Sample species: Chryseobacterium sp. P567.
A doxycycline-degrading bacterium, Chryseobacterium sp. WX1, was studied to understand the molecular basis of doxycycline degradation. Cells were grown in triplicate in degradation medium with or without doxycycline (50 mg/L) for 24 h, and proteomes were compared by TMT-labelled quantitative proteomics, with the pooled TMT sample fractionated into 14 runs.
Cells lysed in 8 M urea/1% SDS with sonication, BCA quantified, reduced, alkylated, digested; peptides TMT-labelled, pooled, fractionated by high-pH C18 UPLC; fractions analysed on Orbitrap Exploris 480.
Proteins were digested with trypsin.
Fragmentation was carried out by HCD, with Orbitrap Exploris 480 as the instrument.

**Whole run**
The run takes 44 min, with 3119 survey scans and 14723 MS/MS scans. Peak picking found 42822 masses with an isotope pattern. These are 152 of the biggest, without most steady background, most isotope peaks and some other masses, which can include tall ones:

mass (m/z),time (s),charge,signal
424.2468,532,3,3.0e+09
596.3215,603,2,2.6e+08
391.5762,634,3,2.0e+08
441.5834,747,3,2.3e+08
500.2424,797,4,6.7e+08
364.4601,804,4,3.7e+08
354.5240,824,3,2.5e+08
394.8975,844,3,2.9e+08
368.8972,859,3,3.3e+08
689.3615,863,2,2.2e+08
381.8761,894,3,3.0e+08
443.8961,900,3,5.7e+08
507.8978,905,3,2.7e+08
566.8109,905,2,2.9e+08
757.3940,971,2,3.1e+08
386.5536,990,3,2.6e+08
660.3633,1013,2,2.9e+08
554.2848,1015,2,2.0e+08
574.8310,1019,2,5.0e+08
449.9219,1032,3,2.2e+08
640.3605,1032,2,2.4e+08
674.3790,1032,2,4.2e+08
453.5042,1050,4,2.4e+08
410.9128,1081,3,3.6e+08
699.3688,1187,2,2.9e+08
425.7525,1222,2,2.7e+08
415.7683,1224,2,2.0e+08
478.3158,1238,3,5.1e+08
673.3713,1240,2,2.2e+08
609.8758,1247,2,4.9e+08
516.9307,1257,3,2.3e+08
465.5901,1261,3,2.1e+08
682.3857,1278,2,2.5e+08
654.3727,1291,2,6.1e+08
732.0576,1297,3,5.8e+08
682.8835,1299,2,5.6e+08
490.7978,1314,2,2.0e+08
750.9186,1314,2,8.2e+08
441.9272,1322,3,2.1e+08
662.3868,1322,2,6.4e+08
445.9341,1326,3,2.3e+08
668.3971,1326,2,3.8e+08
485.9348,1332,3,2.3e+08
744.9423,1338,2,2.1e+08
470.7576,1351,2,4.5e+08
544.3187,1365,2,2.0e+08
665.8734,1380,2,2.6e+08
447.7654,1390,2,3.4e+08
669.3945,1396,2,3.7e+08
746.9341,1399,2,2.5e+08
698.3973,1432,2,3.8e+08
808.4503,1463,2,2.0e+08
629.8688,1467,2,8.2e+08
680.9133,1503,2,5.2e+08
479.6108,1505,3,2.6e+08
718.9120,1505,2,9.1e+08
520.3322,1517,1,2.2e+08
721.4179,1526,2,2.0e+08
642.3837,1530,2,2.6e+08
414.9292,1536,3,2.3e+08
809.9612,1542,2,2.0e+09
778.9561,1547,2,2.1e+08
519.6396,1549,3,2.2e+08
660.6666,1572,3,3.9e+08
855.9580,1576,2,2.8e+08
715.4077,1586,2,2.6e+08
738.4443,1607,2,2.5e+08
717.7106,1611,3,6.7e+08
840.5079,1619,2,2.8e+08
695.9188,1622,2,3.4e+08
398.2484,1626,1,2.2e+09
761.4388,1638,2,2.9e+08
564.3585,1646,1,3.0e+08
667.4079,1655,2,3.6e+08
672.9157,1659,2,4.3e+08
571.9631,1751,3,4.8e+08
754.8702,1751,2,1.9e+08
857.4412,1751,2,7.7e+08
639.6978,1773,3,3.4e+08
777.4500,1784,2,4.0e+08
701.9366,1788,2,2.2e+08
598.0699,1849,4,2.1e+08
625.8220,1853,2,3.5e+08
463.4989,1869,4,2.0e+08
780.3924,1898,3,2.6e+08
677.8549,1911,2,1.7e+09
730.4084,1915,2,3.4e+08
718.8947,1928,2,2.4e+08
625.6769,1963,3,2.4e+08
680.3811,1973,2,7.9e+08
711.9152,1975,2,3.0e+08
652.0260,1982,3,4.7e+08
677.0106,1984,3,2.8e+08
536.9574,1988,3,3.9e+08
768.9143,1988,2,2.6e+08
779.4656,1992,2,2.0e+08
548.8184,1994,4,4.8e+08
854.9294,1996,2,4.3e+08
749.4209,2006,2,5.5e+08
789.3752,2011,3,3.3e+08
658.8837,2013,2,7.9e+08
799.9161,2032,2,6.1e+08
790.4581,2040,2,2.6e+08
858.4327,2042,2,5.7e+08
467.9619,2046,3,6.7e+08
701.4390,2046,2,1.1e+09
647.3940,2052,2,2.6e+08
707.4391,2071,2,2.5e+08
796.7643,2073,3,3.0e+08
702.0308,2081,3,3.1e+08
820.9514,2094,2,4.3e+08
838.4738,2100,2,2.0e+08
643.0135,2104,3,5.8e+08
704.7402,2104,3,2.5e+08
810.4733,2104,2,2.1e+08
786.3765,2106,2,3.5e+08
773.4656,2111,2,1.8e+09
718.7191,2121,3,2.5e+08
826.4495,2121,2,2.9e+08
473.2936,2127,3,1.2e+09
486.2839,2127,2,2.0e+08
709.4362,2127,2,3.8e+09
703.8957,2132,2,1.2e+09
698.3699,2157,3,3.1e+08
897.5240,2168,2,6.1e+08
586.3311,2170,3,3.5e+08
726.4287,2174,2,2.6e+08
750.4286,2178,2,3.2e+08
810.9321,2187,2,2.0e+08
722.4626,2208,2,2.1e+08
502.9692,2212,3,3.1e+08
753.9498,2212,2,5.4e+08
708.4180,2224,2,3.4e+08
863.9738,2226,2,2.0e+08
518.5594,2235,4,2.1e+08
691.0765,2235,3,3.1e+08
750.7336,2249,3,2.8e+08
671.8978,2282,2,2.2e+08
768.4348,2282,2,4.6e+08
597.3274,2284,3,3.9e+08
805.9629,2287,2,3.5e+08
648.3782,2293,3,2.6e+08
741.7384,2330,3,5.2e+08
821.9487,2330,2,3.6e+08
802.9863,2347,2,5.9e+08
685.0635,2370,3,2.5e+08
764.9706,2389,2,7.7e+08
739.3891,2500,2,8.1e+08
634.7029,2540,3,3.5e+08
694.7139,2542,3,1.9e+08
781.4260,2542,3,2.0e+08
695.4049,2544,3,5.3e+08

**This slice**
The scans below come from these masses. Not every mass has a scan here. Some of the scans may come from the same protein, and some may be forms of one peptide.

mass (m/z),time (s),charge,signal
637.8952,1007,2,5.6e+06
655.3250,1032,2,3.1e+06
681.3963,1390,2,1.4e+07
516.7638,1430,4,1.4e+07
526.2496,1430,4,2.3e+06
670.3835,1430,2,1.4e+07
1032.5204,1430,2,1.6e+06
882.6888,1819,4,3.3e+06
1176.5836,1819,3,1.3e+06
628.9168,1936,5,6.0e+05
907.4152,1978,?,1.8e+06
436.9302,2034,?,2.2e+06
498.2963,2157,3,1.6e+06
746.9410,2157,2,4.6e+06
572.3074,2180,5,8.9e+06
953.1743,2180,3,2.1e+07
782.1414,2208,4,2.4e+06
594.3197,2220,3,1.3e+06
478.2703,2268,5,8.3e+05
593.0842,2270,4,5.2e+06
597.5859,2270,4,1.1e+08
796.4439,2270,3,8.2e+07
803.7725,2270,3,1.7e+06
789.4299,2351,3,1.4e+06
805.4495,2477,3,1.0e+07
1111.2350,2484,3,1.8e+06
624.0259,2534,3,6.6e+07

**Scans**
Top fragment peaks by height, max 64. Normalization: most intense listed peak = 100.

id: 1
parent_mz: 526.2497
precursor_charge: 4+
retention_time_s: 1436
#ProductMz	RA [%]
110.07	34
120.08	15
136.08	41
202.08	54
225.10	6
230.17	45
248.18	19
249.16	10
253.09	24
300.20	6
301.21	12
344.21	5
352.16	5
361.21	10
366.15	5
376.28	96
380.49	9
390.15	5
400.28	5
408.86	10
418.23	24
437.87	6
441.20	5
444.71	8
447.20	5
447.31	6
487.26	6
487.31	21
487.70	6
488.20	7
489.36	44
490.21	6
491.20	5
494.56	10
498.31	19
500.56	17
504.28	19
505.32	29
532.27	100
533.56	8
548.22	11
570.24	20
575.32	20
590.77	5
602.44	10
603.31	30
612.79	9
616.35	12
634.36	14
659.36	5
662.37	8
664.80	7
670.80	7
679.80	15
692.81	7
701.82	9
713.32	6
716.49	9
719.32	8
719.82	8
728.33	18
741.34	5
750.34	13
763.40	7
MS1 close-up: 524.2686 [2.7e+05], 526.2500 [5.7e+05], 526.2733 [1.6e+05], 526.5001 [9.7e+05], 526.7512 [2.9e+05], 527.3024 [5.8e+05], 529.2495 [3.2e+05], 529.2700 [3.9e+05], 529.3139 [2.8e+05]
Proposed peptide: (tmt)-MGNAPGTENLSEEEK(tmt), carrying a calcium ion in place of two protons (+37.947 Da) at an undetermined site
P(correct): 90%
From: VOC family protein (EG352_05935, A0AAD1DUQ7, Chryseobacterium indologenes)
Matched peaks:
- 376.28: y1
- 505.32: y2
- 634.36: y3
- 763.40: y4
- 701.82: y10 2+
- 750.34: y11 2+
- 361.21: b1
- 418.23: b2
- 532.27: b3
- 603.31: b4
- 487.31: y2-H2O
- 616.35: y3-H2O
- 664.80: y9-NH3 2+
- 692.81: y10-H2O 2+
- 741.34: y11-H2O 2+
- 504.28: a3
- 575.32: a4
- 230.17: intact tag

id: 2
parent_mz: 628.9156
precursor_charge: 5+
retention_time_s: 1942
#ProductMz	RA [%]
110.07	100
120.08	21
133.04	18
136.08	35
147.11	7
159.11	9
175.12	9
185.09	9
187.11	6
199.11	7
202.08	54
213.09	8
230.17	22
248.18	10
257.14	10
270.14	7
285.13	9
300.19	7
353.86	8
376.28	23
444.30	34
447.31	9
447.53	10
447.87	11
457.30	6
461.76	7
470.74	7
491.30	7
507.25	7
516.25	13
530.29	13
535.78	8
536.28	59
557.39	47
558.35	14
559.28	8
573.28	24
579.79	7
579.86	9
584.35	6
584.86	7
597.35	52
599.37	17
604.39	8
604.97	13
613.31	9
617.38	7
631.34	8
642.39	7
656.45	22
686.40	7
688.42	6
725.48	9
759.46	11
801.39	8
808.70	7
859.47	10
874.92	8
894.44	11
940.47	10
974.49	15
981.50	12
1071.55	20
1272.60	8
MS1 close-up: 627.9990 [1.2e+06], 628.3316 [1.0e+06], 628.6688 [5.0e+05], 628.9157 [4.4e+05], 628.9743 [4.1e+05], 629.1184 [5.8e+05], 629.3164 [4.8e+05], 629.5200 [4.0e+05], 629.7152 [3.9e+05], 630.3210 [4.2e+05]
Proposed peptide: no peptide assigned

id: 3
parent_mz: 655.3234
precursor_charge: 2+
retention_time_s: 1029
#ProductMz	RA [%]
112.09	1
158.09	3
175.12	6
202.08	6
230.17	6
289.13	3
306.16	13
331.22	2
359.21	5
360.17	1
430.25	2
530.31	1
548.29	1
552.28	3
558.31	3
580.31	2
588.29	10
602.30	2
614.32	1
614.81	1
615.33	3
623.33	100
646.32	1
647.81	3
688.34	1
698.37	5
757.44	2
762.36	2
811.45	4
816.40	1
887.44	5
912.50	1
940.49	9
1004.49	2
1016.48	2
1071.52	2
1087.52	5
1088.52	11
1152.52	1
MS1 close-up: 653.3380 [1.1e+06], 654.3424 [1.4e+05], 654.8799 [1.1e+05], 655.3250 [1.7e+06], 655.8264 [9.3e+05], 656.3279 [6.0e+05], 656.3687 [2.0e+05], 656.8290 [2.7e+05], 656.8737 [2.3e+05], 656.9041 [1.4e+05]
Proposed peptide: (tmt)-EAQGM(ox)LEMR
P(correct): 99%
From: Transcription elongation factor GreA (greA, A0A1Z3W8L1, Chryseobacterium indologenes)
Matched peaks:
- 175.12: y1
- 306.16: y2
- 548.29: y4
- 359.21: b1
- 430.25: b2
- 558.31: b3
- 615.33: b4
- 762.36: b5
- 1004.49: b7
- 158.09: y1-NH3
- 289.13: y2-NH3
- 688.34: y6-CH4SO
- 816.40: y7-CH4SO
- 887.44: y8-CH4SO
- 698.37: b5-CH4SO
- 811.45: b6-CH4SO
- 940.49: b7-CH4SO
- 331.22: a1
- 530.31: a3
- 623.33: parent-CH4SO 2+
- 646.32: parent-H2O 2+
- 112.09: immonium R-NH3
- 230.17: intact tag

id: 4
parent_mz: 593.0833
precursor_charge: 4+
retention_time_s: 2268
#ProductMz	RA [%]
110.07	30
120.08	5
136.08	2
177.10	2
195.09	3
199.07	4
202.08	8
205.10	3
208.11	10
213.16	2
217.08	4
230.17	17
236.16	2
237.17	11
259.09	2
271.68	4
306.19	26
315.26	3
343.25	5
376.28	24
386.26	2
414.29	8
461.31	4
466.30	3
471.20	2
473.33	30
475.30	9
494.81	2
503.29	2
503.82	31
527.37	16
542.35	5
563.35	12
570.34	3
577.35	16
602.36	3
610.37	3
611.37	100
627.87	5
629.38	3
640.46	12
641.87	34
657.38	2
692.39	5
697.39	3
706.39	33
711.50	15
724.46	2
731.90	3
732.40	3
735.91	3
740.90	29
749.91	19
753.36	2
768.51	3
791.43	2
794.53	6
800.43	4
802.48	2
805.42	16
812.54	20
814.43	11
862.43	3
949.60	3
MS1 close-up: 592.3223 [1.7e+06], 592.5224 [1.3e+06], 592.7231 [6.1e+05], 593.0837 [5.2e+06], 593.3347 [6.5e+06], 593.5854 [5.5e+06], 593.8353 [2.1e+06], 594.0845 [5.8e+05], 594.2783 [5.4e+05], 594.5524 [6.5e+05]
Proposed peptide: (tmt)-IAILATHGFEESELSS(-h2o)PK(tmt)
P(correct): 85%
From: Type 1 glutamine amidotransferase (EU348_09865, A0A411DM82, Chryseobacterium indologenes)
Matched peaks:
- 376.28: y1
- 473.33: y2
- 237.17: y2 2+
- 542.35: y3
- 271.68: y3 2+
- 629.38: y4
- 343.25: b1
- 414.29: b2
- 527.37: b3
- 640.46: b4
- 711.50: b5
- 812.54: b6
- 949.60: b7
- 475.30: b7 2+
- 503.82: b8 2+
- 577.35: b9 2+
- 641.87: b10 2+
- 706.39: b11 2+
- 749.91: b12 2+
- 814.43: b13 2+
- 611.37: y4-H2O
- 306.19: y4-H2O 2+
- 724.46: y5-H2O
- 794.53: b6-H2O
- 466.30: b7-H2O 2+
- 494.81: b8-H2O 2+
- 697.39: b11-H2O 2+
- 740.90: b12-H2O 2+
- 805.42: b13-H2O 2+
- 315.26: a1
- 177.10: int GF-CO
- 195.09: int HG
- 199.07: int ES-H2O
- 205.10: int GF
- 217.08: int ES
- 259.09: int EE
- 471.20: int HGFE
- 110.07: immonium H
- 120.08: immonium F
- 230.17: intact tag

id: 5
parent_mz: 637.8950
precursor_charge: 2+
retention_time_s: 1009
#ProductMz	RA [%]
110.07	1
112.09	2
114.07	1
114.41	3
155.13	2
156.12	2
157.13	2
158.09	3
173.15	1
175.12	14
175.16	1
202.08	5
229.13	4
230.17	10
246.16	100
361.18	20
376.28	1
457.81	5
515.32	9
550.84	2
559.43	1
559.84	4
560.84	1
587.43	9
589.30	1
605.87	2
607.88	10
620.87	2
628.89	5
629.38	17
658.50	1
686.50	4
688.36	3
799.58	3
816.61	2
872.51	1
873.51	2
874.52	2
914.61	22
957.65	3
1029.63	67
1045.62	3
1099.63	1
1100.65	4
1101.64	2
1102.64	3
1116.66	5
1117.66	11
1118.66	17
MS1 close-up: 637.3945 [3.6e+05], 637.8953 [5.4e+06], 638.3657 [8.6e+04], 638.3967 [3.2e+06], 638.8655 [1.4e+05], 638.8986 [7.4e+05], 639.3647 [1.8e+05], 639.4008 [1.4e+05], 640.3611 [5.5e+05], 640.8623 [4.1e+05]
Proposed peptide: (tmt)-K(tmt)VLDDAR
P(correct): 98%
From: AMP-binding protein (EU348_05250, A0A411DJU1, Chryseobacterium indologenes)
Matched peaks:
- 175.12: y1
- 246.16: y2
- 361.18: y3
- 589.30: y5
- 688.36: y6
- 587.43: b1
- 686.50: b2
- 799.58: b3
- 914.61: b4
- 457.81: b4 2+
- 1029.63: b5
- 515.32: b5 2+
- 550.84: b6 2+
- 158.09: y1-NH3
- 229.13: y2-NH3
- 559.43: a1
- 658.50: a2
- 628.89: parent-H2O 2+
- 629.38: parent-NH3 2+
- 112.09: immonium R-NH3
- 230.17: intact tag

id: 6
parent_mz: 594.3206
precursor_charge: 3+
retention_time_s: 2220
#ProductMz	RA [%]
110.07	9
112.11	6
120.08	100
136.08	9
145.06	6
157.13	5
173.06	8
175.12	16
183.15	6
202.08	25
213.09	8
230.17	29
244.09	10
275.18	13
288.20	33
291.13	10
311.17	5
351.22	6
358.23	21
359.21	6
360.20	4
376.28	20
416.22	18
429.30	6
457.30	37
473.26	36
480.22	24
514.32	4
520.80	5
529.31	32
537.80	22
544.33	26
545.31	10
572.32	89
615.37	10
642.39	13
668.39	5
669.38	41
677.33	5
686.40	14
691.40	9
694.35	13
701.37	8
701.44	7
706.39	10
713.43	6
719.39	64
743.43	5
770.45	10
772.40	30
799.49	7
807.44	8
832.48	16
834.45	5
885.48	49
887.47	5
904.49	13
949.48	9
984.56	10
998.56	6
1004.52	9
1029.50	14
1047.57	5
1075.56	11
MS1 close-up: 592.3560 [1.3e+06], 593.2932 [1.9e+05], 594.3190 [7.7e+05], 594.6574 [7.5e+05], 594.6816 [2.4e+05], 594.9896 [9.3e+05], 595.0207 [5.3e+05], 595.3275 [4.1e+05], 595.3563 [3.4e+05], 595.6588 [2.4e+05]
Proposed peptide: (tmt)-ENVFLN(deam)GAILGM(ox)TR
P(correct): 99%
From: ATP-binding cassette domain-containing protein (EU348_17280, A0A411DR81, Chryseobacterium indologenes)
Matched peaks:
- 175.12: y1
- 480.22: y4
- 706.39: y6
- 834.45: y8
- 949.48: y9
- 359.21: b1
- 473.26: b2
- 572.32: b3
- 719.39: b4
- 832.48: b5
- 1004.52: b7
- 1075.56: b8
- 416.22: y4-CH4SO
- 529.31: y5-CH4SO
- 642.39: y6-CH4SO
- 713.43: y7-CH4SO
- 770.45: y8-CH4SO
- 885.48: y9-CH4SO
- 998.56: y10-CH4SO
- 544.33: a3
- 691.40: a4
- 1047.57: a8
- 244.09: int N(deam)GA
- 120.08: immonium F
- 230.17: intact tag

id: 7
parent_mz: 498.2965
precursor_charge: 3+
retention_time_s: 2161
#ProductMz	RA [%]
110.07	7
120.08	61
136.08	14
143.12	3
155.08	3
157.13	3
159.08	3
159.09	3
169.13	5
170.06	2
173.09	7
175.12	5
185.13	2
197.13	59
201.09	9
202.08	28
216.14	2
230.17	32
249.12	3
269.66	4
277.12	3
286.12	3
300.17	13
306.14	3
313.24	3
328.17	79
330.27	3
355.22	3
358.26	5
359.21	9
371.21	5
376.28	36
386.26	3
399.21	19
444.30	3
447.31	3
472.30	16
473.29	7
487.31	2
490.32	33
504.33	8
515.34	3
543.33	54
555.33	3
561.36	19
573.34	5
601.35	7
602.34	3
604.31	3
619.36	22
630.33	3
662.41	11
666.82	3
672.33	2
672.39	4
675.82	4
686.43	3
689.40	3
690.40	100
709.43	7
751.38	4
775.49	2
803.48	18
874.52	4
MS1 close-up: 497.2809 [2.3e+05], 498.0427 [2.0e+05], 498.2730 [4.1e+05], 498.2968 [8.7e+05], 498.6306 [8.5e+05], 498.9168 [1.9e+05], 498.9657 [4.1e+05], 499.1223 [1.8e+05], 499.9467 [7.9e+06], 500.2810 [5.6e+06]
Proposed peptide: (tmt)-EIAFLAENK(tmt)
P(correct): 99%
From: Ribosomal RNA small subunit methyltransferase E (EU348_15200, A0A411DQ43, Chryseobacterium indologenes)
Matched peaks:
- 376.28: y1
- 490.32: y2
- 619.36: y3
- 359.21: b1
- 472.30: b2
- 543.33: b3
- 690.40: b4
- 803.48: b5
- 874.52: b6
- 358.26: y1-H2O
- 473.29: y2-NH3
- 601.35: y3-H2O
- 602.34: y3-NH3
- 672.39: b4-H2O
- 444.30: a2
- 515.34: a3
- 662.41: a4
- 775.49: a5
- 157.13: int IA-CO
- 173.09: int AE-CO
- 185.13: int IA
- 201.09: int AE
- 120.08: immonium F
- 230.17: intact tag

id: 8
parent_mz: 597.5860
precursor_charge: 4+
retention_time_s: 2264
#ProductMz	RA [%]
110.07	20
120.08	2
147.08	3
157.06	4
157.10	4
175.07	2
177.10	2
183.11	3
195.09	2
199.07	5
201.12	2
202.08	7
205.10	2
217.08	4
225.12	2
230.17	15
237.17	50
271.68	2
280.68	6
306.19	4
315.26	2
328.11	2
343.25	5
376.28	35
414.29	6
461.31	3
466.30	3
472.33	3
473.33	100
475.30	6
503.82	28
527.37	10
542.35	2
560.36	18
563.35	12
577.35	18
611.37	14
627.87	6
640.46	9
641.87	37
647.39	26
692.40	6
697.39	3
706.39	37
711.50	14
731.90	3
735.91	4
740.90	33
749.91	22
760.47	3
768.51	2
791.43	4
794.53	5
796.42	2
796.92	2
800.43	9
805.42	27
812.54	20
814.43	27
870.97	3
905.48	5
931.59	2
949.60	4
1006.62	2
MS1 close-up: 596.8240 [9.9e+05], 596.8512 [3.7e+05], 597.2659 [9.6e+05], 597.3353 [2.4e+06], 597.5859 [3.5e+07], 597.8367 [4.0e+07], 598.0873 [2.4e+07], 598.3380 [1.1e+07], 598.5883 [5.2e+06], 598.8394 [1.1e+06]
Against scan 4, this peptide measures about 18.01 Da heavier. The peaks in common include scan 4's b9 2+, b10 2+, b11 2+, b12 2+, b13 2+, y1, y2 and y2 2+. Moved by the same mass, divided by the ion's charge: scan 4's y3 to 560.36, y3 2+ to 280.68, y4 to 647.39.
Proposed peptide: (tmt)-IAILATHGFEESELSSPK(tmt)
P(correct): 99%
From: Type 1 glutamine amidotransferase (EU348_09865, A0A411DM82, Chryseobacterium indologenes)
Matched peaks:
- 376.28: y1
- 473.33: y2
- 237.17: y2 2+
- 560.36: y3
- 280.68: y3 2+
- 647.39: y4
- 760.47: y5
- 343.25: b1
- 414.29: b2
- 527.37: b3
- 640.46: b4
- 711.50: b5
- 812.54: b6
- 949.60: b7
- 475.30: b7 2+
- 1006.62: b8
- 503.82: b8 2+
- 577.35: b9 2+
- 641.87: b10 2+
- 706.39: b11 2+
- 749.91: b12 2+
- 814.43: b13 2+
- 870.97: b14 2+
- 542.35: y3-H2O
- 271.68: y3-H2O 2+
- 794.53: b6-H2O
- 931.59: b7-H2O
- 466.30: b7-H2O 2+
- 697.39: b11-H2O 2+
- 740.90: b12-H2O 2+
- 805.42: b13-H2O 2+
- 905.48: b15-H2O 2+
- 315.26: a1
- 147.08: int SS-CO
- 157.06: int SS-H2O
- 175.07: int SS
- 177.10: int GF-CO
- 183.11: int LS-H2O
- 195.09: int HG
- 199.07: int ES-H2O
- 201.12: int LS
- 205.10: int GF
- 217.08: int ES
- 110.07: immonium H
- 120.08: immonium F
- 230.17: intact tag

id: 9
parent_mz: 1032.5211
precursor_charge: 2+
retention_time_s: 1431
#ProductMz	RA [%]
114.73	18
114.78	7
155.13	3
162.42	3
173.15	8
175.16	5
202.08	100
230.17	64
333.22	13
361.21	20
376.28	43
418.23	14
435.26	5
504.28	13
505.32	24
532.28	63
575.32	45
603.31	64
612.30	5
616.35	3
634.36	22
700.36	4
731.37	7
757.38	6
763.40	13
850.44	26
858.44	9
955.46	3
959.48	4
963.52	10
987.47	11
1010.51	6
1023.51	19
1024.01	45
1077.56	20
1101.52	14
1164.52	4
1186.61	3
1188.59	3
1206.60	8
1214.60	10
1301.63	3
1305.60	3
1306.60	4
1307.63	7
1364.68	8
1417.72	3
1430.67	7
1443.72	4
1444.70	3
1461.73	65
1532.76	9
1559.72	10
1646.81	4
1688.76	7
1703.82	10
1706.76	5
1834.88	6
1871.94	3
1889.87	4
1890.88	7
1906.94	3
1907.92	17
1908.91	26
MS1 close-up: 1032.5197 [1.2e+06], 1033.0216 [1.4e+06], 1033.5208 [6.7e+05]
Compared with scan 1, the neutral mass is about 37.94 Da lighter. Recurring here: that scan's b1, b2, b3, b4, y1, y2, y3 and y4. Shifted by that mass, divided by the ion's charge: that scan's y11 2+ to 731.37.
Proposed peptide: (tmt)-MGNAPGTENLSEEEK(tmt)
P(correct): 99%
From: VOC family protein (EG352_05935, A0AAD1DUQ7, Chryseobacterium indologenes)
Matched peaks:
- 376.28: y1
- 505.32: y2
- 634.36: y3
- 763.40: y4
- 850.44: y5
- 963.52: y6
- 1077.56: y7
- 1206.60: y8
- 1364.68: y10
- 1461.73: y11
- 731.37: y11 2+
- 1532.76: y12
- 1646.81: y13
- 1703.82: y14
- 361.21: b1
- 418.23: b2
- 532.28: b3
- 603.31: b4
- 700.36: b5
- 757.38: b6
- 858.44: b7
- 987.47: b8
- 1101.52: b9
- 1214.60: b10
- 1301.63: b11
- 1430.67: b12
- 1559.72: b13
- 1688.76: b14
- 616.35: y3-H2O
- 1188.59: y8-H2O
- 1443.72: y11-H2O
- 1444.70: y11-NH3
- 333.22: a1
- 504.28: a3
- 575.32: a4
- 959.48: a8
- 1186.61: a10
- 1023.51: parent-H2O 2+
- 1024.01: parent-NH3 2+
- 612.30: int PGTENL
- 230.17: intact tag

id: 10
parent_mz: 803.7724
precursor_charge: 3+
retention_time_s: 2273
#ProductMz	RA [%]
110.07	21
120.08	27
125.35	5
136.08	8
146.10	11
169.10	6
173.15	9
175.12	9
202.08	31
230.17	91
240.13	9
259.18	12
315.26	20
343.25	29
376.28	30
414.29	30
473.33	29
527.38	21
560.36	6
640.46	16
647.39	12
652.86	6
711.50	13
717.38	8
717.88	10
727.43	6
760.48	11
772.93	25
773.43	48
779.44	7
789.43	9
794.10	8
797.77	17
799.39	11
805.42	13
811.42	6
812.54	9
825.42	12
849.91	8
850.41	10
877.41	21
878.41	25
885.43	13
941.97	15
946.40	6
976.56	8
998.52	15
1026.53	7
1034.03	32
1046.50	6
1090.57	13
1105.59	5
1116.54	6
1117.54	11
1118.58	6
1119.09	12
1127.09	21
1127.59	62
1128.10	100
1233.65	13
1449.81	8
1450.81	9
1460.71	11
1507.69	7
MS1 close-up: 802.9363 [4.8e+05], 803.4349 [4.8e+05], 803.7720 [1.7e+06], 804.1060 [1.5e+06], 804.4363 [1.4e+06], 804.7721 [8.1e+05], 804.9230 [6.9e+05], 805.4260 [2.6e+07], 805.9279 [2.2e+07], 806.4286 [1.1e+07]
Proposed peptide: not identified

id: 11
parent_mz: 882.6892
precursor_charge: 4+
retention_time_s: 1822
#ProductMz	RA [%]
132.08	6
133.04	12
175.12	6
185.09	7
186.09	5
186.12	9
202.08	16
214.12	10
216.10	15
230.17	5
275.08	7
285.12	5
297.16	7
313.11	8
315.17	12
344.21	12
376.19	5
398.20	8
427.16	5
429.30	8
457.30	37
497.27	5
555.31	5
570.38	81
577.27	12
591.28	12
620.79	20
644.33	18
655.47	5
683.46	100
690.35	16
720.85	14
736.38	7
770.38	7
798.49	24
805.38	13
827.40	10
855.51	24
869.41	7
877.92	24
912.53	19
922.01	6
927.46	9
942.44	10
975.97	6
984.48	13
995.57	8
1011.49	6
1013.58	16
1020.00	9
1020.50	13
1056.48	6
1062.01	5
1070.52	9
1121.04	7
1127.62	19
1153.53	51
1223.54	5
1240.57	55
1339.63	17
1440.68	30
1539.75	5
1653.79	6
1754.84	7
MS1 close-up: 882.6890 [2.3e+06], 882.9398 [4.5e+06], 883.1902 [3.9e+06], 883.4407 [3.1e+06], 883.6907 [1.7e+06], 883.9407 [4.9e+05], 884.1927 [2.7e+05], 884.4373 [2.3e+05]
Proposed peptide: (tmt)-NILIN(deam)GGTNC(cam)TTANVTNVTVSPNHDVTNSNR
P(correct): 99%
From: Gliding motility-associated C-terminal domain-containing protein (EU348_08510, A0A411DLG3, Chryseobacterium indologenes)
Matched peaks:
- 175.12: y1
- 376.19: y3
- 591.28: y5
- 690.35: y6
- 805.38: y7
- 942.44: y8
- 1056.48: y9
- 1153.53: y10
- 577.27: y10 2+
- 1240.57: y11
- 620.79: y11 2+
- 1339.63: y12
- 1440.68: y13
- 720.85: y13 2+
- 1539.75: y14
- 770.38: y14 2+
- 1653.79: y15
- 827.40: y15 2+
- 1754.84: y16
- 877.92: y16 2+
- 927.46: y17 2+
- 984.48: y18 2+
- 1020.00: y19 2+
- 1070.52: y20 2+
- 1121.04: y21 2+
- 344.21: b1
- 457.30: b2
- 570.38: b3
- 683.46: b4
- 798.49: b5
- 855.51: b6
- 912.53: b7
- 1013.58: b8
- 1127.62: b9
- 1223.54: y11-NH3
- 869.41: y16-NH3 2+
- 975.97: y18-NH3 2+
- 1011.49: y19-NH3 2+
- 1062.01: y20-NH3 2+
- 995.57: b8-H2O
- 429.30: a2
- 655.47: a4
- 185.09: int SP
- 186.09: int AN
- 186.12: int NV-CO
- 214.12: int NV
- 216.10: int TN
- 275.08: int NC(cam)
- 297.16: int NVT-H2O
- 315.17: int NVT
- 398.20: int VSPN
- 133.04: immonium C(cam)
- 230.17: intact tag
- 1020.50: y19 2+ 13C

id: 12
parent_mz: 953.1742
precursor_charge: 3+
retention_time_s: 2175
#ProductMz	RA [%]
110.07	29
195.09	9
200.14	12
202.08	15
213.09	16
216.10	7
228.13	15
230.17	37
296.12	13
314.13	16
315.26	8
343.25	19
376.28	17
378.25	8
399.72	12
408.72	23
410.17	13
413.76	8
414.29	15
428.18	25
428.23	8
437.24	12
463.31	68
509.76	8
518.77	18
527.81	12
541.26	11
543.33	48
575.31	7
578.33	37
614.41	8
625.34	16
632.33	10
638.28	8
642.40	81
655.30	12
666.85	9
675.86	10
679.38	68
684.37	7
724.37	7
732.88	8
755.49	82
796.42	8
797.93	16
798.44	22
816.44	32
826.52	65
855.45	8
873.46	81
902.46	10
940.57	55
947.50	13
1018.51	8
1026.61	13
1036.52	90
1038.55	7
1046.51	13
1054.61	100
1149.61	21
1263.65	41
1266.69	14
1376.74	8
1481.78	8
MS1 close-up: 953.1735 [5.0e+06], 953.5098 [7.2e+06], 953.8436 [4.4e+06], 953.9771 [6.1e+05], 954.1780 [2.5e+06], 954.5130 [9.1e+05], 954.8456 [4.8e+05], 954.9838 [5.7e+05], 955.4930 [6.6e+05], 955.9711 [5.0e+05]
Proposed peptide: (tmt)-LAEVLANNPDTNINIYGHTDSK(tmt)
P(correct): 99%
From: OmpA family protein (EU348_16820, A0A411DQU0, Chryseobacterium indologenes)
Matched peaks:
- 376.28: y1
- 463.31: y2
- 578.33: y3
- 679.38: y4
- 816.44: y5
- 408.72: y5 2+
- 873.46: y6
- 437.24: y6 2+
- 1036.52: y7
- 518.77: y7 2+
- 1149.61: y8
- 575.31: y8 2+
- 1263.65: y9
- 632.33: y9 2+
- 1376.74: y10
- 796.42: y12 2+
- 902.46: y14 2+
- 343.25: b1
- 414.29: b2
- 543.33: b3
- 642.40: b4
- 755.49: b5
- 826.52: b6
- 940.57: b7
- 1054.61: b8
- 1266.69: b10
- 1481.78: b12
- 798.44: y5-H2O
- 399.72: y5-H2O 2+
- 855.45: y6-H2O
- 428.23: y6-H2O 2+
- 1018.51: y7-H2O
- 509.76: y7-H2O 2+
- 315.26: a1
- 614.41: a4
- 1026.61: a8
- 947.50: parent-NH3 3+
- 195.09: int GH
- 200.14: int NI-CO
- 213.09: int PD
- 216.10: int TN
- 228.13: int NI
- 296.12: int PDT-H2O
- 314.13: int PDT
- 428.18: int NPDT
- 541.26: int PDTNI
- 655.30: int PDTNIN
- 110.07: immonium H
- 230.17: intact tag

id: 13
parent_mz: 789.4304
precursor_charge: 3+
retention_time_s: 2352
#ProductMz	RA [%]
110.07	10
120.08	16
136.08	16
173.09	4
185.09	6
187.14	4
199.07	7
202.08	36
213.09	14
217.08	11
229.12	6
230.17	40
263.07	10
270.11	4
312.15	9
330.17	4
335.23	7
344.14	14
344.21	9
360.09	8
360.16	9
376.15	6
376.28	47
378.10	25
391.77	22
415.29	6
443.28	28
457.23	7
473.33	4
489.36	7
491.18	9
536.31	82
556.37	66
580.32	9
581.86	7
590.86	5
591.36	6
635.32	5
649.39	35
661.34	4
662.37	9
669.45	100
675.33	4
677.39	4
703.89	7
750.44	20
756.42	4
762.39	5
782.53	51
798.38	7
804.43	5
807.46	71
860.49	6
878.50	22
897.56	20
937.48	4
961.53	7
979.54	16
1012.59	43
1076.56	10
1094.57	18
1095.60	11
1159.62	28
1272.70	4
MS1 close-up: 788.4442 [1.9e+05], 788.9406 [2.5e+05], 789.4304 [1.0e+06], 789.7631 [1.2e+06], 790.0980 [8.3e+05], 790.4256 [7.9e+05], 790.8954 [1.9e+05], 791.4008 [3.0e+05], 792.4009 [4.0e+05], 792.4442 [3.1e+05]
Proposed peptide: (tmt)-NVILIDDM(ox)IDTAGTLC(cam)K(tmt)
P(correct): 99%
From: ribose-phosphate diphosphokinase (EU348_18170, A0A411DRL4, Chryseobacterium indologenes)
Matched peaks:
- 376.28: y1
- 536.31: y2
- 649.39: y3
- 750.44: y4
- 807.46: y5
- 878.50: y6
- 979.54: y7
- 1094.57: y8
- 344.21: b1
- 443.28: b2
- 556.37: b3
- 669.45: b4
- 782.53: b5
- 897.56: b6
- 1012.59: b7
- 1159.62: b8
- 1272.70: b9
- 860.49: y6-H2O
- 961.53: y7-H2O
- 1076.56: y8-H2O
- 415.29: a2
- 173.09: int TA
- 199.07: int DT-H2O
- 217.08: int DT
- 229.12: int ID
- 263.07: int DM(ox)
- 312.15: int IDT-H2O
- 330.17: int IDT
- 344.14: int IDD
- 376.15: int DM(ox)I
- 378.10: int DDM(ox)
- 457.23: int LIDD
- 491.18: int IDDM(ox)
- 230.17: intact tag

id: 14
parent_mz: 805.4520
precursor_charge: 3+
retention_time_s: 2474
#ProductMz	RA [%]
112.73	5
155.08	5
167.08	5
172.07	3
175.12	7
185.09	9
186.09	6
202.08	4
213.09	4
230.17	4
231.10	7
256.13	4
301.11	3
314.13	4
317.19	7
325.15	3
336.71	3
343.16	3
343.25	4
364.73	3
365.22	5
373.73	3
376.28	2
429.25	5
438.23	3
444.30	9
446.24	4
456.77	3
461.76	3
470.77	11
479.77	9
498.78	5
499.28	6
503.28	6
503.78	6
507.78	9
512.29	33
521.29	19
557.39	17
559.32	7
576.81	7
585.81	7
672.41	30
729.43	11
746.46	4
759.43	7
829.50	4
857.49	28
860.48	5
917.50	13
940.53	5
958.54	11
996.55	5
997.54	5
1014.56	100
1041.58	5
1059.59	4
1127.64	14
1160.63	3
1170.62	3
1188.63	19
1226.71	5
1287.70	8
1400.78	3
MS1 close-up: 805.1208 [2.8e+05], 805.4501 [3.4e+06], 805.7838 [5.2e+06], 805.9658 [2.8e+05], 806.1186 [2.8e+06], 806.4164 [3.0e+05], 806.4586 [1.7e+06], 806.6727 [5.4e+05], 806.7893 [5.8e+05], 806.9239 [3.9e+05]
Proposed peptide: (tmt)-ITIDGQTTEVLPGTSILEAAR
P(correct): 98%
From: 2Fe-2S iron-sulfur cluster binding domain-containing protein (EU348_14180, A0A411DPI6, Chryseobacterium indologenes)
Matched peaks:
- 175.12: y1
- 317.19: y3
- 446.24: y4
- 559.32: y5
- 759.43: y7
- 860.48: y8
- 917.50: y9
- 1014.56: y10
- 507.78: y10 2+
- 1127.64: y11
- 1226.71: y12
- 343.25: b1
- 444.30: b2
- 557.39: b3
- 672.41: b4
- 729.43: b5
- 857.49: b6
- 958.54: b7
- 1059.59: b8
- 1188.63: b9
- 1287.70: b10
- 1400.78: b11
- 996.55: y10-H2O
- 997.54: y10-NH3
- 498.78: y10-H2O 2+
- 940.53: b7-H2O
- 1041.58: b8-H2O
- 1170.62: b9-H2O
- 829.50: a6
- 1160.63: a9
- 155.08: int PG
- 186.09: int GQ
- 213.09: int TE-H2O
- 231.10: int TE
- 256.13: int PGT
- 301.11: int DGQ
- 343.16: int PGTS
- 230.17: intact tag
- 499.28: y10-H2O 2+ 13C

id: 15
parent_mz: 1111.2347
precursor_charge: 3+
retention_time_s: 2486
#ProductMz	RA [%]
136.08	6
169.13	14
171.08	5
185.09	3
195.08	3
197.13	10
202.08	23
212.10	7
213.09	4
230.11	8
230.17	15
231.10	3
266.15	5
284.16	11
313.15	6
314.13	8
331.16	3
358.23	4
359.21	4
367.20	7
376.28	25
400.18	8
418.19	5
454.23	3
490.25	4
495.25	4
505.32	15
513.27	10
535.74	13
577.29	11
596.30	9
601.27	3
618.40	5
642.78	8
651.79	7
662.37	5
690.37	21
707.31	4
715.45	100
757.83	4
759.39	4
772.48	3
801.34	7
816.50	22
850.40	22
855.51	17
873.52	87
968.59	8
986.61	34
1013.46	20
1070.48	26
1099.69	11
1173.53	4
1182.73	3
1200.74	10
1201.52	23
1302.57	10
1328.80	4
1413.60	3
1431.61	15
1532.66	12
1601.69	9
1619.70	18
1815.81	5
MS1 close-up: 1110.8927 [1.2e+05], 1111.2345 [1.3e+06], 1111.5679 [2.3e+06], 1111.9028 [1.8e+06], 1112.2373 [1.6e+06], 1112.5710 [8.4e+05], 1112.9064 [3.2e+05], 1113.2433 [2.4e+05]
Proposed peptide: (tmt)-EMSIC(cam)YGMTETSPVSTQTLIGTPLEK(tmt)
P(correct): 99%
From: AMP-binding protein (EU348_05250, A0A411DJU1, Chryseobacterium indologenes)
Matched peaks:
- 376.28: y1
- 505.32: y2
- 618.40: y3
- 715.45: y4
- 358.23: y4 2+
- 816.50: y5
- 873.52: y6
- 986.61: y7
- 1099.69: y8
- 1200.74: y9
- 1328.80: y10
- 359.21: b1
- 490.25: b2
- 577.29: b3
- 690.37: b4
- 850.40: b5
- 1013.46: b6
- 1070.48: b7
- 1201.52: b8
- 1302.57: b9
- 1431.61: b10
- 1532.66: b11
- 1619.70: b12
- 1815.81: b14
- 855.51: y6-H2O
- 968.59: y7-H2O
- 1182.73: y9-H2O
- 1413.60: b10-H2O
- 1601.69: b12-H2O
- 662.37: a4
- 1173.53: a8
- 169.13: int PV-CO
- 185.09: int SP
- 197.13: int PV
- 212.10: int TQ-H2O
- 213.09: int TE-H2O
- 230.11: int TQ
- 231.10: int TE
- 266.15: int SPV-H2O
- 284.16: int SPV
- 313.15: int TQT-H2O
- 331.16: int TQT
- 418.19: int STQT
- 513.27: int PVSTQ
- 136.08: immonium Y
- 230.17: intact tag

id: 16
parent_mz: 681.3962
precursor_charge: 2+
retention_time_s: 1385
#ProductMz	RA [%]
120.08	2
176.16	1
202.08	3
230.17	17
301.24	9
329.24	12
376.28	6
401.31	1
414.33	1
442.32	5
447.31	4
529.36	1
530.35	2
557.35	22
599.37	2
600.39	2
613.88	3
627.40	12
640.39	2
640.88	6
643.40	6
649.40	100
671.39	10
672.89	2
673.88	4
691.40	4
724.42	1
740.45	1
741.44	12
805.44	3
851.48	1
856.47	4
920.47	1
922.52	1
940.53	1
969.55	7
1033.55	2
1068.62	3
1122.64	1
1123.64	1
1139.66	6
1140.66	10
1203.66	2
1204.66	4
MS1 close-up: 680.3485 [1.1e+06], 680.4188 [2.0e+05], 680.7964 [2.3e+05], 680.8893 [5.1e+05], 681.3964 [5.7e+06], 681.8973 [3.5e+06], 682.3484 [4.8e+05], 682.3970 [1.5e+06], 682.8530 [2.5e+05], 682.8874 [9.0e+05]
Proposed peptide: (tmt)-VLDNPM(ox)AK(tmt)
P(correct): 99%
From: 2Fe-2S iron-sulfur cluster binding domain-containing protein (EU348_14180, A0A411DPI6, Chryseobacterium indologenes)
Matched peaks:
- 376.28: y1
- 447.31: y2
- 691.40: y4
- 805.44: y5
- 920.47: y6
- 1033.55: y7
- 329.24: b1
- 442.32: b2
- 557.35: b3
- 671.39: b4
- 627.40: y4-CH4SO
- 741.44: y5-CH4SO
- 856.47: y6-CH4SO
- 969.55: y7-CH4SO
- 851.48: b6-CH4SO
- 922.52: b7-CH4SO
- 301.24: a1
- 414.33: a2
- 529.36: a3
- 643.40: a4
- 649.40: parent-CH4SO 2+
- 672.89: parent-NH3 2+
- 230.17: intact tag

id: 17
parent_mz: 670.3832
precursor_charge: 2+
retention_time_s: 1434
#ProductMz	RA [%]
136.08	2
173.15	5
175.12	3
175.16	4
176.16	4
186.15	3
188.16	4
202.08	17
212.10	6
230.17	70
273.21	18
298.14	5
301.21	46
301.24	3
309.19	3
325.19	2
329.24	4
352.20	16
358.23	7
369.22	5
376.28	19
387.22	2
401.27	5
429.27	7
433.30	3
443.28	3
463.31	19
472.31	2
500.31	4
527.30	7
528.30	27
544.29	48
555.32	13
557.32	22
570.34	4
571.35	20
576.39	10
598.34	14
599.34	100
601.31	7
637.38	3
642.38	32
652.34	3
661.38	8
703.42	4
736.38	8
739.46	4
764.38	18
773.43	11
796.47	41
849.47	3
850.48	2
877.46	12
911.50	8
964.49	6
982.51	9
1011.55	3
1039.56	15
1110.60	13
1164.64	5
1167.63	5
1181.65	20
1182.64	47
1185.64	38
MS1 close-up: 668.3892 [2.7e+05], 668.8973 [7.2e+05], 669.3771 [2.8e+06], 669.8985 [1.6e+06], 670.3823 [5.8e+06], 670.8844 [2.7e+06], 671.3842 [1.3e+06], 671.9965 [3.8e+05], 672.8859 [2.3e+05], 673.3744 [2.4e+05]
Proposed peptide: (tmt)-AGADGYLSK(tmt)
P(correct): 99%
From: Response regulator transcription factor (EU348_07440, A0A411DTZ8, Chryseobacterium indologenes)
Matched peaks:
- 376.28: y1
- 463.31: y2
- 576.39: y3
- 739.46: y4
- 796.47: y5
- 911.50: y6
- 1039.56: y8
- 301.21: b1
- 358.23: b2
- 429.27: b3
- 544.29: b4
- 601.31: b5
- 764.38: b6
- 877.46: b7
- 964.49: b8
- 273.21: a1
- 401.27: a3
- 736.38: a6
- 849.47: a7
- 661.38: parent-H2O 2+
- 136.08: immonium Y
- 230.17: intact tag

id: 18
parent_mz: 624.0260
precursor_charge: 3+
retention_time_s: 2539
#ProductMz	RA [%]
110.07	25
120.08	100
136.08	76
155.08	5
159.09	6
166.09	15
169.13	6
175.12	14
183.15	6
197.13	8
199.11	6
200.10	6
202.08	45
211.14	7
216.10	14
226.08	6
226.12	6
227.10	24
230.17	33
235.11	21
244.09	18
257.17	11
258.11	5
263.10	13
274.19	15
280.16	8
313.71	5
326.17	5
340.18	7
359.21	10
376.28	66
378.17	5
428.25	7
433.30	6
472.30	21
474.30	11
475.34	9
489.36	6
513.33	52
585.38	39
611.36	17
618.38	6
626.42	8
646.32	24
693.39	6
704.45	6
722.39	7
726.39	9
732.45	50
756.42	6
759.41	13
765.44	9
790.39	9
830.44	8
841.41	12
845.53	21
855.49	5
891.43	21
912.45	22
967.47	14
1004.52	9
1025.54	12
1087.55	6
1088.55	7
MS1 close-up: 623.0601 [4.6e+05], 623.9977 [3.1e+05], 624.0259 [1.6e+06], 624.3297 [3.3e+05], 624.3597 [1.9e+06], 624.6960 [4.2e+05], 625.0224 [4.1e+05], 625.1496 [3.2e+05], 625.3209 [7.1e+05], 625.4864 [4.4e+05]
Proposed peptide: (tmt)-EIIFLLADDHSIVR
P(correct): 99%
From: Response regulator transcription factor (EU348_07440, A0A411DTZ8, Chryseobacterium indologenes)
Matched peaks:
- 175.12: y1
- 274.19: y2
- 474.30: y4
- 611.36: y5
- 726.39: y6
- 841.41: y7
- 912.45: y8
- 1025.54: y9
- 359.21: b1
- 472.30: b2
- 585.38: b3
- 732.45: b4
- 845.53: b5
- 704.45: a4
- 110.07: immonium H
- 120.08: immonium F
- 230.17: intact tag

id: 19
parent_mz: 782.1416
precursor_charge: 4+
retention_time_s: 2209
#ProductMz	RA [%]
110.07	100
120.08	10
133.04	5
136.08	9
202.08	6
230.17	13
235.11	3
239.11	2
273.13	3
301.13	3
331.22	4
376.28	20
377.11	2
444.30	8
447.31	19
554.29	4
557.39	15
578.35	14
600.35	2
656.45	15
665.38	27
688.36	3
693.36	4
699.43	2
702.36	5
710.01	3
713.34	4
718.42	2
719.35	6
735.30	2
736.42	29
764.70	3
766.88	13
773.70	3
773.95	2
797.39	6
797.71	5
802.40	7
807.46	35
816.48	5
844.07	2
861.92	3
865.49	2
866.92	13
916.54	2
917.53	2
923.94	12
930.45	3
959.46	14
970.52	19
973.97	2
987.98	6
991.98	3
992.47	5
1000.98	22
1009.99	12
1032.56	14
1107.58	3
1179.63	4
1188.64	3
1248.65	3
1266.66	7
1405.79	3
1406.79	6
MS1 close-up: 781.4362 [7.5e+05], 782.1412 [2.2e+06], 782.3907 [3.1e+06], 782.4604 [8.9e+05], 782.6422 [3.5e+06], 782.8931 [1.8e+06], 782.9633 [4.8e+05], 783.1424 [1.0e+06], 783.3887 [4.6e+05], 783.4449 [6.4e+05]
Proposed peptide: (tmt)-TIIVC(cam)TDFSHEAENATHYAASMAK(tmt)
P(correct): 99%
From: Universal stress protein (EU348_18580, A0A411DRT4, Chryseobacterium indologenes)
Matched peaks:
- 376.28: y1
- 447.31: y2
- 578.35: y3
- 665.38: y4
- 736.42: y5
- 807.46: y6
- 970.52: y7
- 1107.58: y8
- 554.29: y8 2+
- 797.39: y13 2+
- 861.92: y14 2+
- 930.45: y15 2+
- 973.97: y16 2+
- 331.22: b1
- 444.30: b2
- 557.39: b3
- 656.45: b4
- 816.48: b5
- 917.53: b6
- 1032.56: b7
- 1179.63: b8
- 1266.66: b9
- 702.36: b10 2+
- 766.88: b11 2+
- 802.40: b12 2+
- 866.92: b13 2+
- 923.94: b14 2+
- 959.46: b15 2+
- 1009.99: b16 2+
- 719.35: b17 3+
- 773.70: b18 3+
- 1248.65: b9-H2O
- 693.36: b10-H2O 2+
- 1000.98: b16-H2O 2+
- 235.11: int FS
- 239.11: int TH
- 273.13: int HY-CO
- 301.13: int HY
- 377.11: int C(cam)TD
- 110.07: immonium H
- 120.08: immonium F
- 133.04: immonium C(cam)
- 136.08: immonium Y
- 230.17: intact tag

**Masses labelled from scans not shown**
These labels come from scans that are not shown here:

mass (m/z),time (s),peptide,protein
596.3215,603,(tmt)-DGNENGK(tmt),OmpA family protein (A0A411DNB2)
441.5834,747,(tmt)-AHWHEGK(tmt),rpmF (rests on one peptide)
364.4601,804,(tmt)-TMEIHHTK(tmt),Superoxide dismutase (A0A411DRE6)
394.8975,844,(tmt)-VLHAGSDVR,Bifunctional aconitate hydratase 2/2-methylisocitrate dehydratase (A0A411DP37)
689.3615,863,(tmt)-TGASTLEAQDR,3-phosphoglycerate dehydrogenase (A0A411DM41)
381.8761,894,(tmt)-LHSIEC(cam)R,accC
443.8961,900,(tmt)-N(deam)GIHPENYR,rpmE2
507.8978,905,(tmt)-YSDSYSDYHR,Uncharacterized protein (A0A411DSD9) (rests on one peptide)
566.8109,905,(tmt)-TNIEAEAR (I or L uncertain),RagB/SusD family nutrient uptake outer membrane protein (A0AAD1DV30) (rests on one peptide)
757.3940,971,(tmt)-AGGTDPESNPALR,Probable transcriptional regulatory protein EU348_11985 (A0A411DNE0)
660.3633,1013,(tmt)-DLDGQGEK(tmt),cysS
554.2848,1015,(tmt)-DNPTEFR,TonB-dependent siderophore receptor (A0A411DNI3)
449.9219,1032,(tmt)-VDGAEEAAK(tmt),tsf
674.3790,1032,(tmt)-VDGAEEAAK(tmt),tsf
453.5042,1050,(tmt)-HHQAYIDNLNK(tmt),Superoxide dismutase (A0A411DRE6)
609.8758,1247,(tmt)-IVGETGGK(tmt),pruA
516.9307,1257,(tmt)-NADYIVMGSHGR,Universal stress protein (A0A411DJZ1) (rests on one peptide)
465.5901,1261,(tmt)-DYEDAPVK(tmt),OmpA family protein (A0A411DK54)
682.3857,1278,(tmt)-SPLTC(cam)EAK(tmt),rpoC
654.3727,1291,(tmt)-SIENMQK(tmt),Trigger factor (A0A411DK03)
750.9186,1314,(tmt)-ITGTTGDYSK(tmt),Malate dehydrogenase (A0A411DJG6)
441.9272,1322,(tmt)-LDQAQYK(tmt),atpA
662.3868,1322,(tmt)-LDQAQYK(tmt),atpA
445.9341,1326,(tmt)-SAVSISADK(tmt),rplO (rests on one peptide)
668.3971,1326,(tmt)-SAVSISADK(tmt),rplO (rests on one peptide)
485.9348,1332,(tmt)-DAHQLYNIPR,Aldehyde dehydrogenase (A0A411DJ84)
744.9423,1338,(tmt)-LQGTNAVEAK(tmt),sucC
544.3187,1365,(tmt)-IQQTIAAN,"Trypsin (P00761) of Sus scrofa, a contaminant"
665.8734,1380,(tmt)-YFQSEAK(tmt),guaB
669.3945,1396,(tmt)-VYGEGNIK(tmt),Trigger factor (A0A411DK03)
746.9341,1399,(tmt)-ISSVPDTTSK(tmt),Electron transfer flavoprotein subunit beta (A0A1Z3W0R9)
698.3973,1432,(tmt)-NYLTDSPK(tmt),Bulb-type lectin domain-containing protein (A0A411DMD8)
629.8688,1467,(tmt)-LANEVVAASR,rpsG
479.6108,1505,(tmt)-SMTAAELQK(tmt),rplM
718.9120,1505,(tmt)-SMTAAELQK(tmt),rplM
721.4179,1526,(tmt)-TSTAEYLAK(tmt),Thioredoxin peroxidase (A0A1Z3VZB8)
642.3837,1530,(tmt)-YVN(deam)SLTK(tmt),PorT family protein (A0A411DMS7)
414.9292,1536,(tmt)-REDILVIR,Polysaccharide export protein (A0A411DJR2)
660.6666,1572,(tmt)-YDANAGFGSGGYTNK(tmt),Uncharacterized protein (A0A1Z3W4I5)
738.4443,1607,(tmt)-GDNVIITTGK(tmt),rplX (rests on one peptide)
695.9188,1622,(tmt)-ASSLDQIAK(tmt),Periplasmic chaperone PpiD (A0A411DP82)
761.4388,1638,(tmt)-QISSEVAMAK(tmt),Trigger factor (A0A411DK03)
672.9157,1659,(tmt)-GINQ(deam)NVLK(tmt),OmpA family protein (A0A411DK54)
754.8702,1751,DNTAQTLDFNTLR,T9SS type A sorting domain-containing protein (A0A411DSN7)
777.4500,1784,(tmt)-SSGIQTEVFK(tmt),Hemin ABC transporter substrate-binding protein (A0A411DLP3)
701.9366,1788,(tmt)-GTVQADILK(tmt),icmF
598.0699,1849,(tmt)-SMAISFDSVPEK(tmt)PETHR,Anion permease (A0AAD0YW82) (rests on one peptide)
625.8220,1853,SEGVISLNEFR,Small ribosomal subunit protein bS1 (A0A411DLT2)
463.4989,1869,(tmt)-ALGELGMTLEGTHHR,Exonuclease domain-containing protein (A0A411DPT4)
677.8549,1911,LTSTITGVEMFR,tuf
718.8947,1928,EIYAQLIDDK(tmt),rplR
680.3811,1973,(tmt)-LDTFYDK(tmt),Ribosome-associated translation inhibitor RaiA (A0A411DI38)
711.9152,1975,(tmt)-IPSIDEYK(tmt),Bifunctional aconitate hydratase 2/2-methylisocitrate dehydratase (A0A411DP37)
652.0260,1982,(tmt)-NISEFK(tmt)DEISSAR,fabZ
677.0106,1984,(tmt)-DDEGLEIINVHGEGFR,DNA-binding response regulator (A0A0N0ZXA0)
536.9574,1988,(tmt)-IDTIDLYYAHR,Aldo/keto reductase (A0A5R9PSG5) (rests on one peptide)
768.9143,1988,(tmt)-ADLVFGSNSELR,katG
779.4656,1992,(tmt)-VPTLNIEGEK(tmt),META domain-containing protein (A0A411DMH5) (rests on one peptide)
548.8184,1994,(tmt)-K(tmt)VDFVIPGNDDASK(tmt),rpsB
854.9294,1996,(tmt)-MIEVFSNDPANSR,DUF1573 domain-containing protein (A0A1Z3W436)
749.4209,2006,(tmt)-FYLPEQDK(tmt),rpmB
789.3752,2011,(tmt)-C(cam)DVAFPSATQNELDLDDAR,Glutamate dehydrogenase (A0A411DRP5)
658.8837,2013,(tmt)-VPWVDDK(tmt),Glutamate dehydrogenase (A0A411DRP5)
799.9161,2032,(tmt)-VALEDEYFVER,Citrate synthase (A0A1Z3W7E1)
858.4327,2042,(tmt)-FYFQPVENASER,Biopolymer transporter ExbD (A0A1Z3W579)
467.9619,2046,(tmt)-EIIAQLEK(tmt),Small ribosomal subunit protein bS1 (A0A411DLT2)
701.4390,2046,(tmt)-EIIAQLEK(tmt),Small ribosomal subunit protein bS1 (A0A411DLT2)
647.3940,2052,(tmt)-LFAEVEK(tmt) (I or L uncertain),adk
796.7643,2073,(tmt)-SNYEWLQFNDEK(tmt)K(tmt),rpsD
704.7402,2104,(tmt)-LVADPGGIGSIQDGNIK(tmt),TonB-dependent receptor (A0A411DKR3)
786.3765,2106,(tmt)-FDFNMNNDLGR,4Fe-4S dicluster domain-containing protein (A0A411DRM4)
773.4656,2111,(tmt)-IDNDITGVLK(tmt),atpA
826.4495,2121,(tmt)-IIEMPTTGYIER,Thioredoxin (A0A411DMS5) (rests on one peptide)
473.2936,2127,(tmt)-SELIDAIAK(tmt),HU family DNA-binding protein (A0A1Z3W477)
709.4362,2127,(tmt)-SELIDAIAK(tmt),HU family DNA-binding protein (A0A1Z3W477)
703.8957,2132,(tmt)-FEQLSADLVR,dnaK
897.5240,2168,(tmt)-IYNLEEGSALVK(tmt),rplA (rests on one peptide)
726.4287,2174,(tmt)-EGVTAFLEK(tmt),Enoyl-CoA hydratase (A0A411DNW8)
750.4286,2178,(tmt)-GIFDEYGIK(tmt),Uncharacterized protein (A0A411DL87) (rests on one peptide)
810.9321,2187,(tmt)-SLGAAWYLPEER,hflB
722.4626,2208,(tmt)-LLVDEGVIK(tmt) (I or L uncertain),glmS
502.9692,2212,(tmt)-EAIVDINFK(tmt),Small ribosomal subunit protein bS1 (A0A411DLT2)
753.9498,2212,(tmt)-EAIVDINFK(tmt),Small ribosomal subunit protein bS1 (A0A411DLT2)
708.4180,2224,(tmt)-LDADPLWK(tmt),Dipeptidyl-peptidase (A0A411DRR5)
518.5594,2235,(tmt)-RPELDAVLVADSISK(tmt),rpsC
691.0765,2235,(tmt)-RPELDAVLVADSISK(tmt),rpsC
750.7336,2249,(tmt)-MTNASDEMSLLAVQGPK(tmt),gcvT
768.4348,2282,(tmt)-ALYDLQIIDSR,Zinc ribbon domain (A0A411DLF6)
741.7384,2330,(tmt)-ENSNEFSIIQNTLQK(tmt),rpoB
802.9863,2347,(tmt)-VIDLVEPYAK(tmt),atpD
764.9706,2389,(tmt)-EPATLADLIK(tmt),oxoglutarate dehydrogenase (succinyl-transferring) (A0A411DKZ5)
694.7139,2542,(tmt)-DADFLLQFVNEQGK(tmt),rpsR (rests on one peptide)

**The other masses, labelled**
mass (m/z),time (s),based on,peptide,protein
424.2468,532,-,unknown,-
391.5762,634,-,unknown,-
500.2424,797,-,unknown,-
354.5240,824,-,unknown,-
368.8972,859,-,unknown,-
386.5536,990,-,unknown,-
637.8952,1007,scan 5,(tmt)-K(tmt)VLDDAR,AMP-binding protein (A0A411DJU1)
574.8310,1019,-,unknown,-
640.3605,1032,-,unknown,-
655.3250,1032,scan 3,(tmt)-EAQGM(ox)LEMR,greA
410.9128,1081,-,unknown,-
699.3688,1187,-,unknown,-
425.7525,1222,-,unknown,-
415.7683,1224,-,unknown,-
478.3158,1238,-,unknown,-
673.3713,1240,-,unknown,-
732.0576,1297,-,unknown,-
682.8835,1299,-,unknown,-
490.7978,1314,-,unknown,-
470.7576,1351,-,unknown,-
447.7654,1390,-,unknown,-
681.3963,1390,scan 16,(tmt)-VLDNPM(ox)AK(tmt),2Fe-2S iron-sulfur cluster binding domain-containing protein (A0A411DPI6)
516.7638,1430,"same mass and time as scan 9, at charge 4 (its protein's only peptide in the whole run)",(tmt)-MGNAPGTENLSEEEK(tmt),VOC family protein (A0AAD1DUQ7) (rests on one peptide)
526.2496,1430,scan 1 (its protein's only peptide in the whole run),(tmt)-MGNAPGTENLSEEEK(tmt) with a calcium ion in place of two protons (+37.947 Da); the site is not settled,VOC family protein (A0AAD1DUQ7) (rests on one peptide)
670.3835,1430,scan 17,(tmt)-AGADGYLSK(tmt),Response regulator transcription factor (A0A411DTZ8)
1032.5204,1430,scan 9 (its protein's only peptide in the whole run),(tmt)-MGNAPGTENLSEEEK(tmt),VOC family protein (A0AAD1DUQ7) (rests on one peptide)
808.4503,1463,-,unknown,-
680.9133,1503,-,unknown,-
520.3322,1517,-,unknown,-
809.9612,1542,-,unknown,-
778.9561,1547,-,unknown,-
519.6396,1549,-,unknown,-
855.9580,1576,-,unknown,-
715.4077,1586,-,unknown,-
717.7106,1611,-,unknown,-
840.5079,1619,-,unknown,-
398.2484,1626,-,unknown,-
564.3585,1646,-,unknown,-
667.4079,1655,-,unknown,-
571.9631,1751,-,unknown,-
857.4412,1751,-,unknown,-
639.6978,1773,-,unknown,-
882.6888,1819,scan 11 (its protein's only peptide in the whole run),(tmt)-NILIN(deam)GGTNC(cam)TTANVTNVTVSPNHDVTNSNR,Gliding motility-associated C-terminal domain-containing protein (A0A411DLG3) (rests on one peptide)
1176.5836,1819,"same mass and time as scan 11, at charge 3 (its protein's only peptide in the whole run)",(tmt)-NILIN(deam)GGTNC(cam)TTANVTNVTVSPNHDVTNSNR,Gliding motility-associated C-terminal domain-containing protein (A0A411DLG3) (rests on one peptide)
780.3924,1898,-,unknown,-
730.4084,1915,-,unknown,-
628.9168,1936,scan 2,unknown,-
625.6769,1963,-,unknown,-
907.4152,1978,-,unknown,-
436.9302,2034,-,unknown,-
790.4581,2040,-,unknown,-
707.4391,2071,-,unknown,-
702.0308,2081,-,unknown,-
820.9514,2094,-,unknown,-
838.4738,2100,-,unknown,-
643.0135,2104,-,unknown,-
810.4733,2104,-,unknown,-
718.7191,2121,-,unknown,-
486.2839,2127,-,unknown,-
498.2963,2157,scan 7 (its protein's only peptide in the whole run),(tmt)-EIAFLAENK(tmt),Ribosomal RNA small subunit methyltransferase E (A0A411DQ43) (rests on one peptide)
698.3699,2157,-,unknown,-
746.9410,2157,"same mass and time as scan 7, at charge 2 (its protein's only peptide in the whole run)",(tmt)-EIAFLAENK(tmt),Ribosomal RNA small subunit methyltransferase E (A0A411DQ43) (rests on one peptide)
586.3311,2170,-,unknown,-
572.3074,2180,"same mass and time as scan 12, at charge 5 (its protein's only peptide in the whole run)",(tmt)-LAEVLANNPDTNINIYGHTDSK(tmt),OmpA family protein (A0A411DQU0) (rests on one peptide)
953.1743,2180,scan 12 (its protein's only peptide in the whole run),(tmt)-LAEVLANNPDTNINIYGHTDSK(tmt),OmpA family protein (A0A411DQU0) (rests on one peptide)
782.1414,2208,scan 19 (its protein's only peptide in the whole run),(tmt)-TIIVC(cam)TDFSHEAENATHYAASMAK(tmt),Universal stress protein (A0A411DRT4) (rests on one peptide)
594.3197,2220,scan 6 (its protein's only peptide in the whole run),(tmt)-ENVFLN(deam)GAILGM(ox)TR,ATP-binding cassette domain-containing protein (A0A411DR81) (rests on one peptide)
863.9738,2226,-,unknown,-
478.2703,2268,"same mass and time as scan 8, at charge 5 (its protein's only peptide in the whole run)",(tmt)-IAILATHGFEESELSSPK(tmt),Type 1 glutamine amidotransferase (A0A411DM82) (rests on one peptide)
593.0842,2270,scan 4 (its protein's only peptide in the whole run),(tmt)-IAILATHGFEESELSS(-h2o)PK(tmt),Type 1 glutamine amidotransferase (A0A411DM82) (rests on one peptide)
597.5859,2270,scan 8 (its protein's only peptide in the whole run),(tmt)-IAILATHGFEESELSSPK(tmt),Type 1 glutamine amidotransferase (A0A411DM82) (rests on one peptide)
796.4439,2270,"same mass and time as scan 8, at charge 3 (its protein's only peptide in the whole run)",(tmt)-IAILATHGFEESELSSPK(tmt),Type 1 glutamine amidotransferase (A0A411DM82) (rests on one peptide)
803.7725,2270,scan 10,unknown,-
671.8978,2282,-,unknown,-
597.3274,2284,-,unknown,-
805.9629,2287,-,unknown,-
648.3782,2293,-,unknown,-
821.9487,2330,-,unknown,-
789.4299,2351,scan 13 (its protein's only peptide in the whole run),(tmt)-NVILIDDM(ox)IDTAGTLC(cam)K(tmt),ribose-phosphate diphosphokinase (A0A411DRL4) (rests on one peptide)
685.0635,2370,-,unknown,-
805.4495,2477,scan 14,(tmt)-ITIDGQTTEVLPGTSILEAAR,2Fe-2S iron-sulfur cluster binding domain-containing protein (A0A411DPI6)
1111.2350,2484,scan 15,(tmt)-EMSIC(cam)YGMTETSPVSTQTLIGTPLEK(tmt),AMP-binding protein (A0A411DJU1)
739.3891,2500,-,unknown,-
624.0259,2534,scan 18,(tmt)-EIIFLLADDHSIVR,Response regulator transcription factor (A0A411DTZ8)
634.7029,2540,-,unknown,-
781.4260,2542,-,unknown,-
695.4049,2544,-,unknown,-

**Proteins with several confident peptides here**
- Scans 5 and 15: 2 peptides of AMP-binding protein (EU348_05250, A0A411DJU1, Chryseobacterium indologenes). These scans cover residues 324-349 and 401-407 of its 541 residues.
- Scans 14 and 16: 2 peptides of 2Fe-2S iron-sulfur cluster binding domain-containing protein (EU348_14180, A0A411DPI6, Chryseobacterium indologenes). These scans cover residues 10-30 and 317-324 of its 332 residues.
- Scans 17 and 18: 2 peptides of Response regulator transcription factor (EU348_07440, A0A411DTZ8, Chryseobacterium indologenes). These scans cover residues 5-18 and 100-108 of its 213 residues.